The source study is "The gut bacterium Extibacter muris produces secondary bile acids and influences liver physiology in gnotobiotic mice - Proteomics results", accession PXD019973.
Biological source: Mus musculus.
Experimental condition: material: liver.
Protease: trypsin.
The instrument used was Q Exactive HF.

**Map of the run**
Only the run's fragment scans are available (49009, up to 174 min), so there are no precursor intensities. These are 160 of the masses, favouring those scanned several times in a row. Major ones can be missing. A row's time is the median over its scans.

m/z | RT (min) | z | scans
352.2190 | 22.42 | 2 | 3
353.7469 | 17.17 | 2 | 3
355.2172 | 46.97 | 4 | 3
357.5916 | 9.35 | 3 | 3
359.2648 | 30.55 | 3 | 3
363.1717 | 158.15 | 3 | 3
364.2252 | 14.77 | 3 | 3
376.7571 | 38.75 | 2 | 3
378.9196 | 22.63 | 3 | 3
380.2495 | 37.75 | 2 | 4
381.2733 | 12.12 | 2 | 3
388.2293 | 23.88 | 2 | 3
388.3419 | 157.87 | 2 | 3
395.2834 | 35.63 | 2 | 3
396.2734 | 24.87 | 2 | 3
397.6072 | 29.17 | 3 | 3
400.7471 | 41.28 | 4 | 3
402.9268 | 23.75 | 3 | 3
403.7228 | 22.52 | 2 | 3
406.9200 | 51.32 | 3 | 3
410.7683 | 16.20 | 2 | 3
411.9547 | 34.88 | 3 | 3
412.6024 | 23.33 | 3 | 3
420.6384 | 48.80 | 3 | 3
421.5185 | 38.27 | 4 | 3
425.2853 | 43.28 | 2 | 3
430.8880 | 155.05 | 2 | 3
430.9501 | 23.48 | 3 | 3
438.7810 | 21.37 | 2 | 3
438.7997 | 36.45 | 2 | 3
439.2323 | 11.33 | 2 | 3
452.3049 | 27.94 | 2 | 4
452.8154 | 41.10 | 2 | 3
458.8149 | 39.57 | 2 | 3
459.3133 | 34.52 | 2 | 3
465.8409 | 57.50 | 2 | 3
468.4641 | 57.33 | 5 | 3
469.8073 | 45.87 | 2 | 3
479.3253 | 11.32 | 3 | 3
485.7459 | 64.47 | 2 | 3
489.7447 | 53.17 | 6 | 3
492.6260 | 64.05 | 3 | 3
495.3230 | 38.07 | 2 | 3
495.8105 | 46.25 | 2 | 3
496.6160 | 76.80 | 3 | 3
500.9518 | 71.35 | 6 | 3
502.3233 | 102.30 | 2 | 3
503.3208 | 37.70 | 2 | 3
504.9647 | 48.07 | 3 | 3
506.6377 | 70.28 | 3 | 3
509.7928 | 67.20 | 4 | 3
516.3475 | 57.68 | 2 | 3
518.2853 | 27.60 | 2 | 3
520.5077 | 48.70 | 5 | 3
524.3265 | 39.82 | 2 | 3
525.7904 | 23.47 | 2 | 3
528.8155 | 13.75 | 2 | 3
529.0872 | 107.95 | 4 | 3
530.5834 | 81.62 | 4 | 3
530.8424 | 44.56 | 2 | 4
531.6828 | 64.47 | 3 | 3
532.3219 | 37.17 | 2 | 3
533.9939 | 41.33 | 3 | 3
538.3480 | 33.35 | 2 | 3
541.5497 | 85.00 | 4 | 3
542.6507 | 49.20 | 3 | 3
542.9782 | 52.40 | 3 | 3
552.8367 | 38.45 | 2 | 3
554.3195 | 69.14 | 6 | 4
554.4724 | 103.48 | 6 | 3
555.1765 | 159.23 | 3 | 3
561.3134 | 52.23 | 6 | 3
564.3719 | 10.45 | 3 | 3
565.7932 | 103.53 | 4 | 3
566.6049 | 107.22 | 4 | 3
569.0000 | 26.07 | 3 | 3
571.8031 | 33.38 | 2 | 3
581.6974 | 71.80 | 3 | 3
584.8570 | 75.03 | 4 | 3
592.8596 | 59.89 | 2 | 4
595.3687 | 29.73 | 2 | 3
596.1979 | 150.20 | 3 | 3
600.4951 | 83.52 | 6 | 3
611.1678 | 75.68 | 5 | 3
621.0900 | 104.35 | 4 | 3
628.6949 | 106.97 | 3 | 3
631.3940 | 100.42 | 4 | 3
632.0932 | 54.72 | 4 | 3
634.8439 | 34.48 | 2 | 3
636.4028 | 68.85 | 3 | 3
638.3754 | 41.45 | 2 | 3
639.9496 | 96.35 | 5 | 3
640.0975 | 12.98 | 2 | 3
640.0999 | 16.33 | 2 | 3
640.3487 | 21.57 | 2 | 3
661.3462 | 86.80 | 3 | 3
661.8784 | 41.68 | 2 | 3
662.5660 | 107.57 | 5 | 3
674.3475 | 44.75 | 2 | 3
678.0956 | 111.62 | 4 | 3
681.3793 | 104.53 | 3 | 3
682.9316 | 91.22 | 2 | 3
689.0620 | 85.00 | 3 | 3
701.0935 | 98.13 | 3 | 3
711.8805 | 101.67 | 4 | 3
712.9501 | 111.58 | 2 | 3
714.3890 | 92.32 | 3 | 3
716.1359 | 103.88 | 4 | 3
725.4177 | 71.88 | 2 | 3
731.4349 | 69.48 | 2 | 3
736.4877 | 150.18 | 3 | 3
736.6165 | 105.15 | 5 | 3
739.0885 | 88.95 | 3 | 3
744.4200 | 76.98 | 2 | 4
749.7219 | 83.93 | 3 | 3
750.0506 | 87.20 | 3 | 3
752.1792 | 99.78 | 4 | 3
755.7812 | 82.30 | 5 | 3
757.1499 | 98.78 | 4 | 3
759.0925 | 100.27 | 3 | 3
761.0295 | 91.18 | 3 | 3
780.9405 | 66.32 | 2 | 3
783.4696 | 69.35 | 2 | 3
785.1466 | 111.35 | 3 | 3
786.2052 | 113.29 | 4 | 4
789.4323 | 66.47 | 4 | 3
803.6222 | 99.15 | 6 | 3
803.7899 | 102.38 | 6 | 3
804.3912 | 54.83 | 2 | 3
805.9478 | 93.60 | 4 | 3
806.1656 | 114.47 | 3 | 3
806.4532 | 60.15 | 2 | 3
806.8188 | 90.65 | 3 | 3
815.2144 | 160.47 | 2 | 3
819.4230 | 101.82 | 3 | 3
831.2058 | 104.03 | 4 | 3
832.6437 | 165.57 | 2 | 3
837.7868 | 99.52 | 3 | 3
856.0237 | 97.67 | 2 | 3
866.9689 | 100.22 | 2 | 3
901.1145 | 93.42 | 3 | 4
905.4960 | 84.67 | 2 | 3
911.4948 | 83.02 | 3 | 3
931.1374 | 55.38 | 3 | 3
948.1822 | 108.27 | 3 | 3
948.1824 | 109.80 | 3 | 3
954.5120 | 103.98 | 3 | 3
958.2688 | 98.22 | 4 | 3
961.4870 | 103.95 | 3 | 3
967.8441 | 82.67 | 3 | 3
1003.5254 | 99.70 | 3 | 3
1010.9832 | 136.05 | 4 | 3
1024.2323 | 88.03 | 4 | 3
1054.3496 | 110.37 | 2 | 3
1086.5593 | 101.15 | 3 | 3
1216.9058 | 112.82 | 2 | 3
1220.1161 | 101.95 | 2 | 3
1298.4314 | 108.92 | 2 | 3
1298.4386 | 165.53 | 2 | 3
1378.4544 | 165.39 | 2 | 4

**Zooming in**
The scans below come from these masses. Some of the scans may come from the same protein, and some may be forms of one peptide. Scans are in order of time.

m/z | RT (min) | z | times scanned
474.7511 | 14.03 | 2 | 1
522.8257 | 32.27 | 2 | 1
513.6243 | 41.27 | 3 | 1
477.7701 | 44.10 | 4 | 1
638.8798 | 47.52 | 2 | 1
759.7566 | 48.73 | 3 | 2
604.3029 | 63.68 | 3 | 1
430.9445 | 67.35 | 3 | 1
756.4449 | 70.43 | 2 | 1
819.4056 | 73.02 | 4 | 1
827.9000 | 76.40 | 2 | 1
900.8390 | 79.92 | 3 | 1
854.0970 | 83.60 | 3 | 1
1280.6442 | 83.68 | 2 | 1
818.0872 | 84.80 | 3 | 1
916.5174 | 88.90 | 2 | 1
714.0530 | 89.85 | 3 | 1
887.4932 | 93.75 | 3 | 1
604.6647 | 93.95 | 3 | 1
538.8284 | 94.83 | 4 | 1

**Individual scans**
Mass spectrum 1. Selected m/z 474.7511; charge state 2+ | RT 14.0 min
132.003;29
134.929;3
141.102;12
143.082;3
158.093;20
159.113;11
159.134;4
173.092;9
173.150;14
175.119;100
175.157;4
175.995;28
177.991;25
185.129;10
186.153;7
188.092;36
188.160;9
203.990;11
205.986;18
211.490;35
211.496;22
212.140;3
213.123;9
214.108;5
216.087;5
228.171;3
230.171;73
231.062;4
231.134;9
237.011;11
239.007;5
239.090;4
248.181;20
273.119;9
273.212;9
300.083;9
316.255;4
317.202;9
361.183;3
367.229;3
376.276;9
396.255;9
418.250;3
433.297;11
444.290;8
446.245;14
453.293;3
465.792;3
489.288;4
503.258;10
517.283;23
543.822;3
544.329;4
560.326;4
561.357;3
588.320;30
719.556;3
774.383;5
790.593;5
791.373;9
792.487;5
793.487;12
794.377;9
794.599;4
Best candidate: (tmt)-SEAAADR (very likely)
Protein: Glutamate dehydrogenase 1, mitochondrial (Glud1, P26443)
Ion assignments: 158.093: y1-17, 175.119: y1, 230.171: tag ion, 273.119: y2-17, 317.202: b1, 361.183: y3, 418.250: a2, 446.245: b2, 489.288: a3, 503.258: y5, 517.283: b3, 560.326: a4, 588.320: b4, 774.383: b6

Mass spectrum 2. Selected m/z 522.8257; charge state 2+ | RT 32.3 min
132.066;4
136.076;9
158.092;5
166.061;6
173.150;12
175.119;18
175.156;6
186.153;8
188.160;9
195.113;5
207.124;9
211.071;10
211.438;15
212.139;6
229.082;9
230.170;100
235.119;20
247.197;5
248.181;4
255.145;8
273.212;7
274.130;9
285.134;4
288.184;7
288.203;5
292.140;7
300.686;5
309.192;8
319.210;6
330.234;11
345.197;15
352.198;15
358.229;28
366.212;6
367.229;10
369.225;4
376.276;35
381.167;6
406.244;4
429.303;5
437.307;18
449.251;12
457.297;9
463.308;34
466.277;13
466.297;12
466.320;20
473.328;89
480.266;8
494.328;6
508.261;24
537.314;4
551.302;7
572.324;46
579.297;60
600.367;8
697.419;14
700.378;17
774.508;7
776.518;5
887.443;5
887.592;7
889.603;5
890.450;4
Best candidate: no peptide assigned
Seems to contain ions of: (tmt)-DYAPPPR/2 at m/z 522.79, with 175.119: y1, 369.225: y3, 466.277: y4, 508.261: b2, 537.314: y5, 579.297: b3, 700.378: y6

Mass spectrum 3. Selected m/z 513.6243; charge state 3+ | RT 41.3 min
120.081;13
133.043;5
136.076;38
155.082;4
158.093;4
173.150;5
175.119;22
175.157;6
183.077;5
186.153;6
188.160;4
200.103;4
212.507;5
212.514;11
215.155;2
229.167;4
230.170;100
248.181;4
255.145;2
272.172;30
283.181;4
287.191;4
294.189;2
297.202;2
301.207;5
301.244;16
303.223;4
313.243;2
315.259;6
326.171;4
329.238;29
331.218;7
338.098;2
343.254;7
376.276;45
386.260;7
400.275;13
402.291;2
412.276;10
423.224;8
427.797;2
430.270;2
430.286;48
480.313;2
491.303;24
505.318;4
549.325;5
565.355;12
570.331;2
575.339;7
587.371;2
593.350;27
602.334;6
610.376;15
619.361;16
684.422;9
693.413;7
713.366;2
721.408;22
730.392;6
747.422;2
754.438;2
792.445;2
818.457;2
Best candidate: (tmt)-VTYQAQQDK(tmt) (near certain)
Protein: Microsomal triglyceride transfer protein large subunit (Mttp, O08601)
Ion assignments: 136.076: imm Y, 200.103: internal QA, 230.170: tag ion, 301.244: a1, 329.238: b1, 376.276: y1, 402.291: a2, 412.276: b2-18, 430.286: b2, 491.303: y2, 565.355: a3, 575.339: b3-18, 593.350: b3, 602.334: y3-17, 619.361: y3, 693.413: a4, 721.408: b4, 730.392: y4-17, 747.422: y4, 792.445: b5, 818.457: y5

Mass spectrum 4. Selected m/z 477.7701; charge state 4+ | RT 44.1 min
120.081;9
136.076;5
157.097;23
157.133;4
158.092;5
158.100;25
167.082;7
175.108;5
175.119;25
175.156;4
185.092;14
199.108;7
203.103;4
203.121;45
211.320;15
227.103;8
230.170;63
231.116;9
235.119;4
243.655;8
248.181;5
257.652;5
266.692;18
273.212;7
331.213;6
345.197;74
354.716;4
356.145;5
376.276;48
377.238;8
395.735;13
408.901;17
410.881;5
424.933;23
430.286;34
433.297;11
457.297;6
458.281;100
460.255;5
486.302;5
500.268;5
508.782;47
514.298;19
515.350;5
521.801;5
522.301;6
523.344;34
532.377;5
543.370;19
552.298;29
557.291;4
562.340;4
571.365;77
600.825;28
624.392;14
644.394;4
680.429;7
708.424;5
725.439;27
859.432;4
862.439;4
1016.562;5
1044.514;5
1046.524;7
Best candidate: (tmt)-DLLHPSPEEEK(tmt)R (near certain)
Protein: Small ribosomal subunit protein eS27 (Rps27, Q6ZWU9)
Ion assignments: 157.097: internal PS-28, 158.092: y1-17, 167.082: internal PS-18, 175.119: y1, 185.092: internal PS, 199.108: internal PE-28, 227.103: internal PE, 230.170: tag ion, 235.119: internal HP, 266.692: y2(2+), 331.213: y3(2+), 345.197: b1, 354.716: b4(2+), 356.145: internal PEE, 395.735: y4(2+), 430.286: a2, 458.281: b2, 460.255: y5(2+), 500.268: y6-17(2+), 508.782: y6(2+), 515.350: y2-17, 532.377: y2, 543.370: a3, 552.298: y7(2+), 571.365: b3, 600.825: y8(2+), 644.394: y3-17, 680.429: a4, 708.424: b4, 1016.562: y6

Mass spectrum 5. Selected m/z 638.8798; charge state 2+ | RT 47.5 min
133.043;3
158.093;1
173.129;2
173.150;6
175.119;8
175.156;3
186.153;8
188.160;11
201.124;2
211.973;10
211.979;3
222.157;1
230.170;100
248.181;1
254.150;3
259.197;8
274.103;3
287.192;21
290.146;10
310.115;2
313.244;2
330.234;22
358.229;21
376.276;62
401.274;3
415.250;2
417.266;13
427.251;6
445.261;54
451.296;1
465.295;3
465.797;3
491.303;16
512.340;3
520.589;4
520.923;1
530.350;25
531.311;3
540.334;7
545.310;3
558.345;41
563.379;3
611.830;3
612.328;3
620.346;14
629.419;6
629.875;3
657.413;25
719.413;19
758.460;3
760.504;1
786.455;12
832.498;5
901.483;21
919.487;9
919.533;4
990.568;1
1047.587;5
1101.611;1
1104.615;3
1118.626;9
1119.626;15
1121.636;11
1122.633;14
Best candidate: (tmt)-GASIVEDK(tmt) (near certain)
Protein: Glutamate dehydrogenase 1, mitochondrial (Glud1, P26443)
Ion assignments: 173.129: internal SI-28, 201.124: internal SI, 230.170: tag ion, 259.197: a1, 287.192: b1, 330.234: a2, 358.229: b2, 376.276: y1, 417.266: a3, 427.251: b3-18, 445.261: b3, 491.303: y2, 530.350: a4, 540.334: b4-18, 558.345: b4, 620.346: y3, 629.419: a5, 629.875: precursor-18(2+), 657.413: b5, 719.413: y4, 758.460: a6, 786.455: b6, 832.498: y5, 901.483: b7, 919.533: y6, 990.568: y7

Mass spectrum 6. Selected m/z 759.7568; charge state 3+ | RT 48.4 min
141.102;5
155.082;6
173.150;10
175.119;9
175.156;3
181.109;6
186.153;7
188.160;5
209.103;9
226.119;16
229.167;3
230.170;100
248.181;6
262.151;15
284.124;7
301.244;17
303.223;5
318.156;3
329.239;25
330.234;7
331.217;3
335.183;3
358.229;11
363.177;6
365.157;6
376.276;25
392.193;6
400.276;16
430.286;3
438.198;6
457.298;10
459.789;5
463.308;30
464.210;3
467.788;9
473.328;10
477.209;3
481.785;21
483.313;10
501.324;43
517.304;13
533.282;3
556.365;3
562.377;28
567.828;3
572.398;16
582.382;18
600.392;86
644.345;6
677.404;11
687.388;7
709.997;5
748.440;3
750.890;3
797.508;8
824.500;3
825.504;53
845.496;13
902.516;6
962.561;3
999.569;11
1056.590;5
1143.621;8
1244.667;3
Best candidate: (tmt)-VATVPQHATSGPGPADVSK(tmt) (near certain)
Protein: Filamin-A (Flna, Q8BTM8)
Ion assignments: 155.082: internal GP, 181.109: internal HA-28, 209.103: internal HA, 226.119: internal PQ, 230.170: tag ion, 284.124: internal PAD, 301.244: a1, 329.239: b1, 363.177: internal PQH, 376.276: y1, 400.276: b2, 438.198: internal PGPAD, 463.308: y2, 473.328: a3, 481.785: b7(2+), 483.313: b3-18, 501.324: b3, 517.304: b8(2+), 562.377: y3, 567.828: b9(2+), 572.398: a4, 582.382: b4-18, 600.392: b4, 677.404: y4, 748.440: y5, 797.508: a6, 825.504: b6, 845.496: y6, 902.516: y7, 962.561: b7, 999.569: y8, 1056.590: y9, 1143.621: y10, 1244.667: y11

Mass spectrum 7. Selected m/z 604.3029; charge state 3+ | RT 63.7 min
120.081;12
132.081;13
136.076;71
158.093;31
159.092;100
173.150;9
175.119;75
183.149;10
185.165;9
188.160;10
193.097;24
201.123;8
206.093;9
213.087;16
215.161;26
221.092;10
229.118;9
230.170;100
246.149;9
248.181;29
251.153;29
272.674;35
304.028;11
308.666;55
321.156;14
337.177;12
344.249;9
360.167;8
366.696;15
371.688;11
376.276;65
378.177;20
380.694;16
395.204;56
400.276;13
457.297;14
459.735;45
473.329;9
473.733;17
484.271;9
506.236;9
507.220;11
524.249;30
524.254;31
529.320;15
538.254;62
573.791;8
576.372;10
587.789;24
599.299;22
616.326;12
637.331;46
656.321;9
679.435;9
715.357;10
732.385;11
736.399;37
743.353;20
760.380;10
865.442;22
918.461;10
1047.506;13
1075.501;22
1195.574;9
Best candidate: (tmt)-RDDGSWEVIEGYR (near certain)
Protein: Glutamate dehydrogenase 1, mitochondrial (Glud1, P26443)
Ion assignments: 136.076: imm Y, 158.093: y1-17, 159.092: imm W, 175.119: y1, 193.097: internal GY-28, 201.123: internal EV-28, 221.092: internal GY, 229.118: internal EV, 230.170: tag ion, 251.153: b2(2+), 308.666: b3(2+), 321.156: y2-17, 337.177: b4(2+), 371.688: b5-18(2+), 378.177: y3-17, 380.694: b5(2+), 395.204: y3, 473.733: b6(2+), 484.271: b2-17, 506.236: y4-18, 507.220: y4-17, 524.249: y4, 538.254: b7(2+), 587.789: b8(2+), 599.299: b3-17, 616.326: b3, 637.331: y5, 656.321: b4-17, 732.385: a5, 736.399: y6, 743.353: b5-17, 760.380: b5, 865.442: y7, 1047.506: a7, 1075.501: b7, 1195.574: y10

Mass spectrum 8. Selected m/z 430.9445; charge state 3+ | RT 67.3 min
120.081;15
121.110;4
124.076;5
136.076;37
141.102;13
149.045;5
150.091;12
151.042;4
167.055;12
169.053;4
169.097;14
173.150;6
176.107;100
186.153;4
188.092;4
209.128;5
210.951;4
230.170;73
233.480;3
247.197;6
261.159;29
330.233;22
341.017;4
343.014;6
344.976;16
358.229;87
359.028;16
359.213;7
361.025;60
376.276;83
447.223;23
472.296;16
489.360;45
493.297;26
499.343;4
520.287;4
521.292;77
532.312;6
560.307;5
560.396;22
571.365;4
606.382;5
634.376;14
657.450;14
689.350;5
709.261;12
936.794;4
Best candidate: (tmt)-QYLPALK(tmt) (near certain)
Protein: Fibrinogen alpha chain (Fga, E9PV24)
Ion assignments: 136.076: imm Y, 141.102: internal PA-28, 169.097: internal PA, 230.170: tag ion, 330.233: a1, 358.229: b1, 376.276: y1, 489.360: y2, 493.297: a2, 521.292: b2, 560.396: y3, 606.382: a3, 634.376: b3, 657.450: y4

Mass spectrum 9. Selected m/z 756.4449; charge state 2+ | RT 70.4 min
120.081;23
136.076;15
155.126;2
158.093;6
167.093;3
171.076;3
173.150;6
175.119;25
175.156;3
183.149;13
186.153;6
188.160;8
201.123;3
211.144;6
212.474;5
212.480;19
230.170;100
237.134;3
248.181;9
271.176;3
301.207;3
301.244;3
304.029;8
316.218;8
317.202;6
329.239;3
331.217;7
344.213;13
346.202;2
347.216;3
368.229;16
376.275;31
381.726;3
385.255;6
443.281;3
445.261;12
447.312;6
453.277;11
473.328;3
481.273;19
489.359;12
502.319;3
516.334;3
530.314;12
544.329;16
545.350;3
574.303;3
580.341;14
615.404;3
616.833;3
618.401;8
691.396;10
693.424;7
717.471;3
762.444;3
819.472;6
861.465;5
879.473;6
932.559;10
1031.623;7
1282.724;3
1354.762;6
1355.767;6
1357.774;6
Best candidate: (tmt)-NHVLSLSFPIR (near certain)
Protein: Glutamate dehydrogenase 1, mitochondrial (Glud1, P26443)
Ion assignments: 120.081: imm F, 158.093: y1-17, 175.119: y1, 230.170: tag ion, 271.176: y2-17, 316.218: a1, 344.213: b1, 368.229: y3-17, 381.726: b5-18(2+), 385.255: y3, 453.277: a2, 481.273: b2, 580.341: b3, 693.424: b4, 762.444: b5-18, 819.472: y7, 932.559: y8, 1031.623: y9

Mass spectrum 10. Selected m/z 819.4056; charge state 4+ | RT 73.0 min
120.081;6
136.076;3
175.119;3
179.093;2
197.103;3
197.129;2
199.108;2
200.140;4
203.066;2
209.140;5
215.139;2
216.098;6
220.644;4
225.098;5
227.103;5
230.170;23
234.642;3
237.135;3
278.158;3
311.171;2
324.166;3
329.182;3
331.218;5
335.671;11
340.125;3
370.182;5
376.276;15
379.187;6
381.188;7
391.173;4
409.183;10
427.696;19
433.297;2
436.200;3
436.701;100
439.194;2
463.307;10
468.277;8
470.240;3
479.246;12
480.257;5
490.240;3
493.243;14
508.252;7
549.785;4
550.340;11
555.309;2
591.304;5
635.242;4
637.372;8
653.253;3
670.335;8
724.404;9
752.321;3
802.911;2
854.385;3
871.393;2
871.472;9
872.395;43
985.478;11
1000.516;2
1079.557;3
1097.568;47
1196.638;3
Best candidate: (tmt)-THSDSDILTNIEDPSSHVPEFSSSSK(tmt) (near certain)
Protein: Fibrinogen alpha chain (Fga, E9PV24)
Ion assignments: 120.081: imm F, 197.103: internal HS-28, 197.129: internal VP, 199.108: internal PE-28, 203.066: internal SD, 209.140: internal HV-28, 215.139: internal LT, 216.098: internal TN, 225.098: internal HS, 227.103: internal PE, 230.170: tag ion, 234.642: b2(2+), 237.135: internal HV, 278.158: b3(2+), 311.171: internal LTN-18, 324.166: internal SHV, 329.182: internal LTN, 331.218: b1, 335.671: b4(2+), 340.125: internal HSD, 370.182: b5-18(2+), 376.276: y1, 379.187: b5(2+), 409.183: internal PSSH, 427.696: b6-18(2+), 436.701: b6(2+), 463.307: y2, 468.277: b2, 493.243: b7(2+), 508.252: internal PSSHV, 549.785: b8(2+), 550.340: y3, 555.309: b3, 591.304: b9-18(2+), 637.372: y4, 670.335: b4, 724.404: y5, 802.911: y13(2+), 854.385: b6-18, 871.472: y6, 872.395: b6, 985.478: b7, 1000.516: y7, 1079.557: y8-18, 1097.568: y8, 1196.638: y9

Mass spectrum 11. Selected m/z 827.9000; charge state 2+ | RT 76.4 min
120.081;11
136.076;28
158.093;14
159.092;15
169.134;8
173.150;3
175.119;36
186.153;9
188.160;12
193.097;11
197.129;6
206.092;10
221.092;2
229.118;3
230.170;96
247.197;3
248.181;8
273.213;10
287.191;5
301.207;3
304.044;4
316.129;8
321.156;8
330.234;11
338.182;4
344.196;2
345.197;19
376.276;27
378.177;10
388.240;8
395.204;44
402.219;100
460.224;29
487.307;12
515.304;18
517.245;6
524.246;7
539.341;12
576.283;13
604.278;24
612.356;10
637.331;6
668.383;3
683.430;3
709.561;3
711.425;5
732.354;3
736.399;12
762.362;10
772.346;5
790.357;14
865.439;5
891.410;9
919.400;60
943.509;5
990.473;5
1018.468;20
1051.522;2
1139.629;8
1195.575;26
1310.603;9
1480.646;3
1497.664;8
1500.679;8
Against scan 7, the neutral mass is about 156.10 Da lighter. The peaks in common include that scan's y1, y3, y4, y5, y6, y7 and y10. Shifted by that mass: that scan's b3 to 460.224 (b2 here), b5 to 604.278 (b4 here), b7 to 919.400 (b6 here).
Best candidate: (tmt)-DDGSWEVIEGYR (near certain)
Protein: Glutamate dehydrogenase 1, mitochondrial (Glud1, P26443)
Ion assignments: 136.076: imm Y, 158.093: y1-17, 159.092: imm W, 175.119: y1, 193.097: internal GY-28, 221.092: internal GY, 229.118: internal EV, 230.170: tag ion, 316.129: internal WE, 321.156: y2-17, 338.182: y2, 345.197: b1, 378.177: y3-17, 395.204: y3, 460.224: b2, 517.245: b3, 524.246: y4, 576.283: a4, 604.278: b4, 637.331: y5, 736.399: y6, 762.362: a5, 772.346: b5-18, 790.357: b5, 865.439: y7, 891.410: a6, 919.400: b6, 990.473: a7, 1018.468: b7, 1051.522: y8, 1195.575: y10, 1310.603: y11
Likely interfering peptide: (tmt)-GDIPVFQEYK(tmt)/2 at m/z 827.47, with 376.276: y1, 402.219: b2, 515.304: b3, 539.341: y2, 612.356: b4, 668.383: y3, 711.425: b5, 943.509: y5, 1139.629: y7

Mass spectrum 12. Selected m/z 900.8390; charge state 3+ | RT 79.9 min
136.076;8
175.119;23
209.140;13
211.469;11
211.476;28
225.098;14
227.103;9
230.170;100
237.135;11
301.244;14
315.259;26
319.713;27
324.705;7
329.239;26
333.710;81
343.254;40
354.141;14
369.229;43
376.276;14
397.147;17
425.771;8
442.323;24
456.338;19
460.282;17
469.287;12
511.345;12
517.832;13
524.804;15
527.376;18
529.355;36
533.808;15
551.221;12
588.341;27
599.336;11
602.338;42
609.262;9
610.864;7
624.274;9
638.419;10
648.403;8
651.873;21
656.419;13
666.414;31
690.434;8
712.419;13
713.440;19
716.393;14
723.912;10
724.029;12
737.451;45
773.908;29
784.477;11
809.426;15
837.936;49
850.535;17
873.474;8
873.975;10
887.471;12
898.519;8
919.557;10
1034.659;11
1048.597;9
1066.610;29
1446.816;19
Best candidate: (tmt)-IIAEGANGPTTPEADK(tmt)IFLER (near certain)
Protein: Glutamate dehydrogenase 1, mitochondrial (Glud1, P26443)
Ion assignments: 175.119: y1, 230.170: tag ion, 315.259: a1, 343.254: b1, 456.338: b2, 517.832: y6(2+), 527.376: b3, 610.864: y8(2+), 656.419: b4, 713.440: b5, 723.912: y10(2+), 784.477: b6, 898.519: b7, 1034.659: y6, 1446.816: y10

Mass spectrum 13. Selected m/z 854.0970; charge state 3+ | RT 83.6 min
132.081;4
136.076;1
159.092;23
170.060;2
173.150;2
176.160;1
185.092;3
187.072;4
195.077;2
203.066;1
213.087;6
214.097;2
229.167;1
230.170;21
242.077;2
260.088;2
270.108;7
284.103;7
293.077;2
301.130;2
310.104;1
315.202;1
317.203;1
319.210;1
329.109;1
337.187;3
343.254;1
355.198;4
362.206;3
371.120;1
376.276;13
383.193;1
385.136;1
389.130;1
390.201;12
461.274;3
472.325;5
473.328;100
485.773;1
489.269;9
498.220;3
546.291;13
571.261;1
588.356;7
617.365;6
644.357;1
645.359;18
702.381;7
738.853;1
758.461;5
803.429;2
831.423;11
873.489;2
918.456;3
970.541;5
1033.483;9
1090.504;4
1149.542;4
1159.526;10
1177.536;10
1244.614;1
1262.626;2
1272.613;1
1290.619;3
Best candidate: (tmt)-C(cam)VGVGESDGSIWNPDGIDPK(tmt) (near certain)
Protein: Glutamate dehydrogenase 1, mitochondrial (Glud1, P26443)
Ion assignments: 159.092: imm W, 185.092: internal PD-28, 187.072: internal GE, 203.066: internal SD, 213.087: internal PD, 230.170: tag ion, 242.077: internal SDG-18, 260.088: internal SDG, 270.108: internal PDG, 301.130: internal WN, 362.206: a1, 376.276: y1, 383.193: internal PDGI, 389.130: internal GESD, 390.201: b1, 461.274: a2, 473.328: y2, 485.773: y7(2+), 489.269: b2, 498.220: internal PDGID, 546.291: b3, 588.356: y3, 617.365: a4, 645.359: b4, 702.381: b5, 758.461: y5, 803.429: a6, 831.423: b6, 873.489: y6, 918.456: b7, 970.541: y7, 1033.483: b8, 1090.504: b9, 1149.542: a10, 1159.526: b10-18, 1177.536: b10, 1262.626: a11, 1272.613: b11-18, 1290.619: b11

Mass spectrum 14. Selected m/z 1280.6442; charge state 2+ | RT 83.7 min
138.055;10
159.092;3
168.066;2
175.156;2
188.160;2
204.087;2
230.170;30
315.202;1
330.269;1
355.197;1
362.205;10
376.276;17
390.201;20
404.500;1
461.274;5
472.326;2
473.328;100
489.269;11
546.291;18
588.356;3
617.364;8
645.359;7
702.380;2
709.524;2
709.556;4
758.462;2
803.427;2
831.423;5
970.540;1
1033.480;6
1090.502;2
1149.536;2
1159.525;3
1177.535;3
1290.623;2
Same neutral mass as scan 13, in a different charge state and at about the same time. Recurring here: scan 13's b9, b10, b11, y1, y2, y3, y5 and y7.
Best candidate: (tmt)-C(cam)VGVGESDGSIWNPDGIDPK(tmt) (near certain)
Protein: Glutamate dehydrogenase 1, mitochondrial (Glud1, P26443)
Ion assignments: 159.092: imm W, 230.170: tag ion, 362.205: a1, 376.276: y1, 390.201: b1, 461.274: a2, 473.328: y2, 489.269: b2, 546.291: b3, 588.356: y3, 617.364: a4, 645.359: b4, 702.380: b5, 758.462: y5, 803.427: a6, 831.423: b6, 970.540: y7, 1033.480: b8, 1090.502: b9, 1149.536: a10, 1159.525: b10-18, 1177.535: b10, 1290.623: b11

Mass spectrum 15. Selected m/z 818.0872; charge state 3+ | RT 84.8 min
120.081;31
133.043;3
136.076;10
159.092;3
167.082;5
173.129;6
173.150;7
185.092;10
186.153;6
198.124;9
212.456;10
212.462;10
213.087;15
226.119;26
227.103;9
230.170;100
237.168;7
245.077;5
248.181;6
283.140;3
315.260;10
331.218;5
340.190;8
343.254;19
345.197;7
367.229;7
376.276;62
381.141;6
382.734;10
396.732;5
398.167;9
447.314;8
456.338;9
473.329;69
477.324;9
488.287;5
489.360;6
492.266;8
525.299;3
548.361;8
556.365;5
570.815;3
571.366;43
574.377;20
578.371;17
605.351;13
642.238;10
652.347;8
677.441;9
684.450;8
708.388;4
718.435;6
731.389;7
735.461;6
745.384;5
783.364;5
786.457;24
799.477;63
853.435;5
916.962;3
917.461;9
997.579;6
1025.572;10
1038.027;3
Best candidate: (tmt)-LLDLDPEPQGDEDPDTPK(tmt) (near certain)
Protein: Cathelicidin antimicrobial peptide (Camp, P51437)
Ion assignments: 185.092: internal DP-28, 198.124: internal PQ-28, 213.087: internal DP, 226.119: internal PQ, 227.103: internal PE, 230.170: tag ion, 237.168: y2(2+), 245.077: internal DE, 283.140: internal PQG, 315.260: a1, 343.254: b1, 376.276: y1, 398.167: internal PQGD, 456.338: b2, 473.329: y2, 556.365: y3-18, 571.366: b3, 574.377: y3, 642.238: internal PQGDED, 684.450: b4, 786.457: y5, 799.477: b5, 997.579: a7, 1025.572: b7

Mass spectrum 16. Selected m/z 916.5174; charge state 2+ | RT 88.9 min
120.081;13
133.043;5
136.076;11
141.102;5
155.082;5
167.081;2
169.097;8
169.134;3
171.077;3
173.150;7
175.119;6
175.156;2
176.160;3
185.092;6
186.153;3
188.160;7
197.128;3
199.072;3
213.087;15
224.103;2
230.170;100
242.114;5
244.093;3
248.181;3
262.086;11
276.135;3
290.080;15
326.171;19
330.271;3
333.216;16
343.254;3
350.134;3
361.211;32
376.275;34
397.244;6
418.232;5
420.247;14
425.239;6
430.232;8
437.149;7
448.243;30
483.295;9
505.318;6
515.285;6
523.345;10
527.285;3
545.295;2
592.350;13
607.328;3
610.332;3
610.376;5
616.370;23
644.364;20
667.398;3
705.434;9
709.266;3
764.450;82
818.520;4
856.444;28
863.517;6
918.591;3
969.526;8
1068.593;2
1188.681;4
Best candidate: (tmt)-MSPVPDLVPGSFK(tmt) (very likely)
Protein: Fibrinogen alpha chain (Fga, E9PV24)
Ion assignments: 120.081: imm F, 155.082: internal PG, 167.081: internal SP-18, 169.134: internal PV-28, 185.092: internal SP, 197.128: internal PV, 213.087: internal PD, 224.103: internal PGS-18, 230.170: tag ion, 242.114: internal PGS, 326.171: internal PDL, 333.216: a1, 361.211: b1, 376.275: y1, 420.247: a2, 425.239: internal VPDL, 430.232: b2-18, 448.243: b2, 523.345: y2, 527.285: b3-18, 545.295: b3, 610.376: y3, 616.370: a4, 644.364: b4, 667.398: y4, 764.450: y5, 856.444: b6, 863.517: y6, 969.526: b7, 1068.593: b8, 1188.681: y9

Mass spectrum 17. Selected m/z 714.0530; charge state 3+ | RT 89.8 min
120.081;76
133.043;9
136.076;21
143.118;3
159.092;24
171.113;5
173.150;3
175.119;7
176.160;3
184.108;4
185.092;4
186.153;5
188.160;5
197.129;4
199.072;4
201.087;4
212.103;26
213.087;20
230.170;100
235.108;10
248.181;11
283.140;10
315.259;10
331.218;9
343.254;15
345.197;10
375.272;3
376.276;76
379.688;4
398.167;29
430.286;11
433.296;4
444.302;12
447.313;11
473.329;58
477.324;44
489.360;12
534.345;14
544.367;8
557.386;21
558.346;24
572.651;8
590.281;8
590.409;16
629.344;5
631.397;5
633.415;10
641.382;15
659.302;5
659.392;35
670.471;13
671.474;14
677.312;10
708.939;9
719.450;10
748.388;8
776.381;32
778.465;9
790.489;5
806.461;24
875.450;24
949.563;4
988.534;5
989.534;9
Best candidate: (tmt)-DNMSVVLVC(cam)FSNAPK(tmt) picked at isotope +1 (very likely); alternatively (tmt)-DNMSVVLVC(cam)FSN(deam)APK(tmt) (long shot)
Protein: Protein phosphatase 1B (Ppm1b, P36993)
Ion assignments for the leading candidate: 120.081: imm F, 133.043: imm C(cam), 230.170: tag ion, 283.140: internal NAP, 345.197: b1, 376.276: y1, 473.329: y2, 544.367: y3, 590.281: b3, 641.382: y4-17, 659.302: b4-18, 677.312: b4, 748.388: a5, 776.381: b5, 875.450: b6, 988.534: b7, 989.534: b7 M+1

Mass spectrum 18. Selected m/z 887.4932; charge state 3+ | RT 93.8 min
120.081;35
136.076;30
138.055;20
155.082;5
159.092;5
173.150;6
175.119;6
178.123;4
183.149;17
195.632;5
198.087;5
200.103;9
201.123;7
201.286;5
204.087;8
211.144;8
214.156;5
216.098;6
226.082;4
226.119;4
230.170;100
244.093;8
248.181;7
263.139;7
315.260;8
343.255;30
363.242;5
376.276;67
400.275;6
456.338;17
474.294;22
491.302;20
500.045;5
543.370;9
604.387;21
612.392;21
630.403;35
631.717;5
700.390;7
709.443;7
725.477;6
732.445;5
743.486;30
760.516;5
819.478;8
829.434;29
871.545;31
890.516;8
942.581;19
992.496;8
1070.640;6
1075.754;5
Best candidate: (tmt)-LISSLQAQLDQSEQASQLDK(tmt) (very likely)
Protein: Golgb1 protein (Golgb1, B2RWW2)
Ion assignments: 198.087: internal QS-18, 200.103: internal QA, 201.123: internal IS, 216.098: internal QS, 230.170: tag ion, 244.093: internal DQ, 315.260: a1, 343.255: b1, 376.276: y1, 456.338: b2, 491.302: y2, 543.370: b3, 604.387: y3, 612.392: b4-18, 630.403: b4, 725.477: b5-18, 732.445: y4, 743.486: b5, 819.478: y5, 871.545: b6, 890.516: y6, 942.581: b7, 1070.640: b8

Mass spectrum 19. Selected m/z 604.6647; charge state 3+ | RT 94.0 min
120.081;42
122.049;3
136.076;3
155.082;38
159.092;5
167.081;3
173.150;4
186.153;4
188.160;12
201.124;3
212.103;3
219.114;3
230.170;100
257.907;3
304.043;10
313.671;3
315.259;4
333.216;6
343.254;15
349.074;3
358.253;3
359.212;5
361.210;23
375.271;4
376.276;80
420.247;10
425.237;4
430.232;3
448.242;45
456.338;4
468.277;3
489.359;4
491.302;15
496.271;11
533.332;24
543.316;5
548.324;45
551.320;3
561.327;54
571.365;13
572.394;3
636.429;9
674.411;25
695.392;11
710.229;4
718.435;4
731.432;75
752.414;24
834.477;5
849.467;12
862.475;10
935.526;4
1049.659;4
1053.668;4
Best candidate: (tmt)-MSILGMTPGFGDK(tmt) (near certain)
Protein: Glutamate dehydrogenase 1, mitochondrial (Glud1, P26443)
Ion assignments: 120.081: imm F, 155.082: internal PG, 201.124: internal SI, 230.170: tag ion, 333.216: a1, 361.210: b1, 376.276: y1, 420.247: a2, 425.237: y6(2+), 430.232: b2-18, 448.242: b2, 491.302: y2, 533.332: a3, 543.316: b3-18, 548.324: y3, 561.327: b3, 674.411: b4, 695.392: y4, 731.432: b5, 752.414: y5, 834.477: a6, 849.467: y6, 862.475: b6

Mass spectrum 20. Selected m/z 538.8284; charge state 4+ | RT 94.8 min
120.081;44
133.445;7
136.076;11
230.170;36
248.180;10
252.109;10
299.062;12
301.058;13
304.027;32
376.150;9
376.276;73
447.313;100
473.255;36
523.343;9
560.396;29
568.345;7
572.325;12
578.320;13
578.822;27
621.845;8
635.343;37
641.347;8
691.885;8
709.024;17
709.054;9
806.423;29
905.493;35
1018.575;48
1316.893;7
Best candidate: (tmt)-NEVSFVIHNLPIIAK(tmt) (near certain)
Protein: Selenide, water dikinase 2 (Sephs2, P97364)
Ion assignments: 120.081: imm F, 230.170: tag ion, 252.109: internal HN, 376.276: y1, 447.313: y2, 473.255: b2, 560.396: y3, 572.325: b3, 578.320: b8(2+), 635.343: b9(2+), 641.347: b4-18, 691.885: b10(2+), 806.423: b5, 905.493: b6, 1018.575: b7

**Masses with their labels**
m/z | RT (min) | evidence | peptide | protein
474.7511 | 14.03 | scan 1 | (tmt)-SEAAADR | Glud1
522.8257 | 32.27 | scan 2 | no label | -
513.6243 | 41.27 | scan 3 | (tmt)-VTYQAQQDK(tmt) | Mttp
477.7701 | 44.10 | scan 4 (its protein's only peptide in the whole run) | (tmt)-DLLHPSPEEEK(tmt)R | Rps27 (rests on one peptide)
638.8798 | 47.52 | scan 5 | (tmt)-GASIVEDK(tmt) | Glud1
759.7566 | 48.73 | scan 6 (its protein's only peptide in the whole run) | (tmt)-VATVPQHATSGPGPADVSK(tmt) | Flna (rests on one peptide)
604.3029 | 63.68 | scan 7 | (tmt)-RDDGSWEVIEGYR | Glud1
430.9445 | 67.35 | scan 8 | (tmt)-QYLPALK(tmt) | Fga
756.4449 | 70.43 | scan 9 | (tmt)-NHVLSLSFPIR | Glud1
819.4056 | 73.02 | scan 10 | (tmt)-THSDSDILTNIEDPSSHVPEFSSSSK(tmt) | Fga
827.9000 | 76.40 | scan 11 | (tmt)-DDGSWEVIEGYR | Glud1
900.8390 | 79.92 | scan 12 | (tmt)-IIAEGANGPTTPEADK(tmt)IFLER | Glud1
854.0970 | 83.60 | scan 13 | (tmt)-C(cam)VGVGESDGSIWNPDGIDPK(tmt) | Glud1
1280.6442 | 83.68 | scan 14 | (tmt)-C(cam)VGVGESDGSIWNPDGIDPK(tmt) | Glud1
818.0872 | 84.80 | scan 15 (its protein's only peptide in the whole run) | (tmt)-LLDLDPEPQGDEDPDTPK(tmt) | Camp (rests on one peptide)
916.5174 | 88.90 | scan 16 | (tmt)-MSPVPDLVPGSFK(tmt) | Fga
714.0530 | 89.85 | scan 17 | (tmt)-DNMSVVLVC(cam)FSNAPK(tmt) picked at isotope +1 | Ppm1b
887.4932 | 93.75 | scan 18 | (tmt)-LISSLQAQLDQSEQASQLDK(tmt) | Golgb1
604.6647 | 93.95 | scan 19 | (tmt)-MSILGMTPGFGDK(tmt) | Glud1
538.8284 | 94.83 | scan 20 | (tmt)-NEVSFVIHNLPIIAK(tmt) | Sephs2

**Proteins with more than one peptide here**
- Scans 1, 5, 7, 9, 11, 12, 13, 14 and 19: 8 peptides of Glutamate dehydrogenase 1, mitochondrial (Glud1, P26443). These scans cover residues 54-60, 77-84, 113-136, 290-302, 327-346 and 400-420 of its 558 residues.
- Scans 8, 10 and 16: 3 peptides of Fibrinogen alpha chain (Fga, E9PV24). These scans cover residues 220-239 and 486-511 of its 789 residues.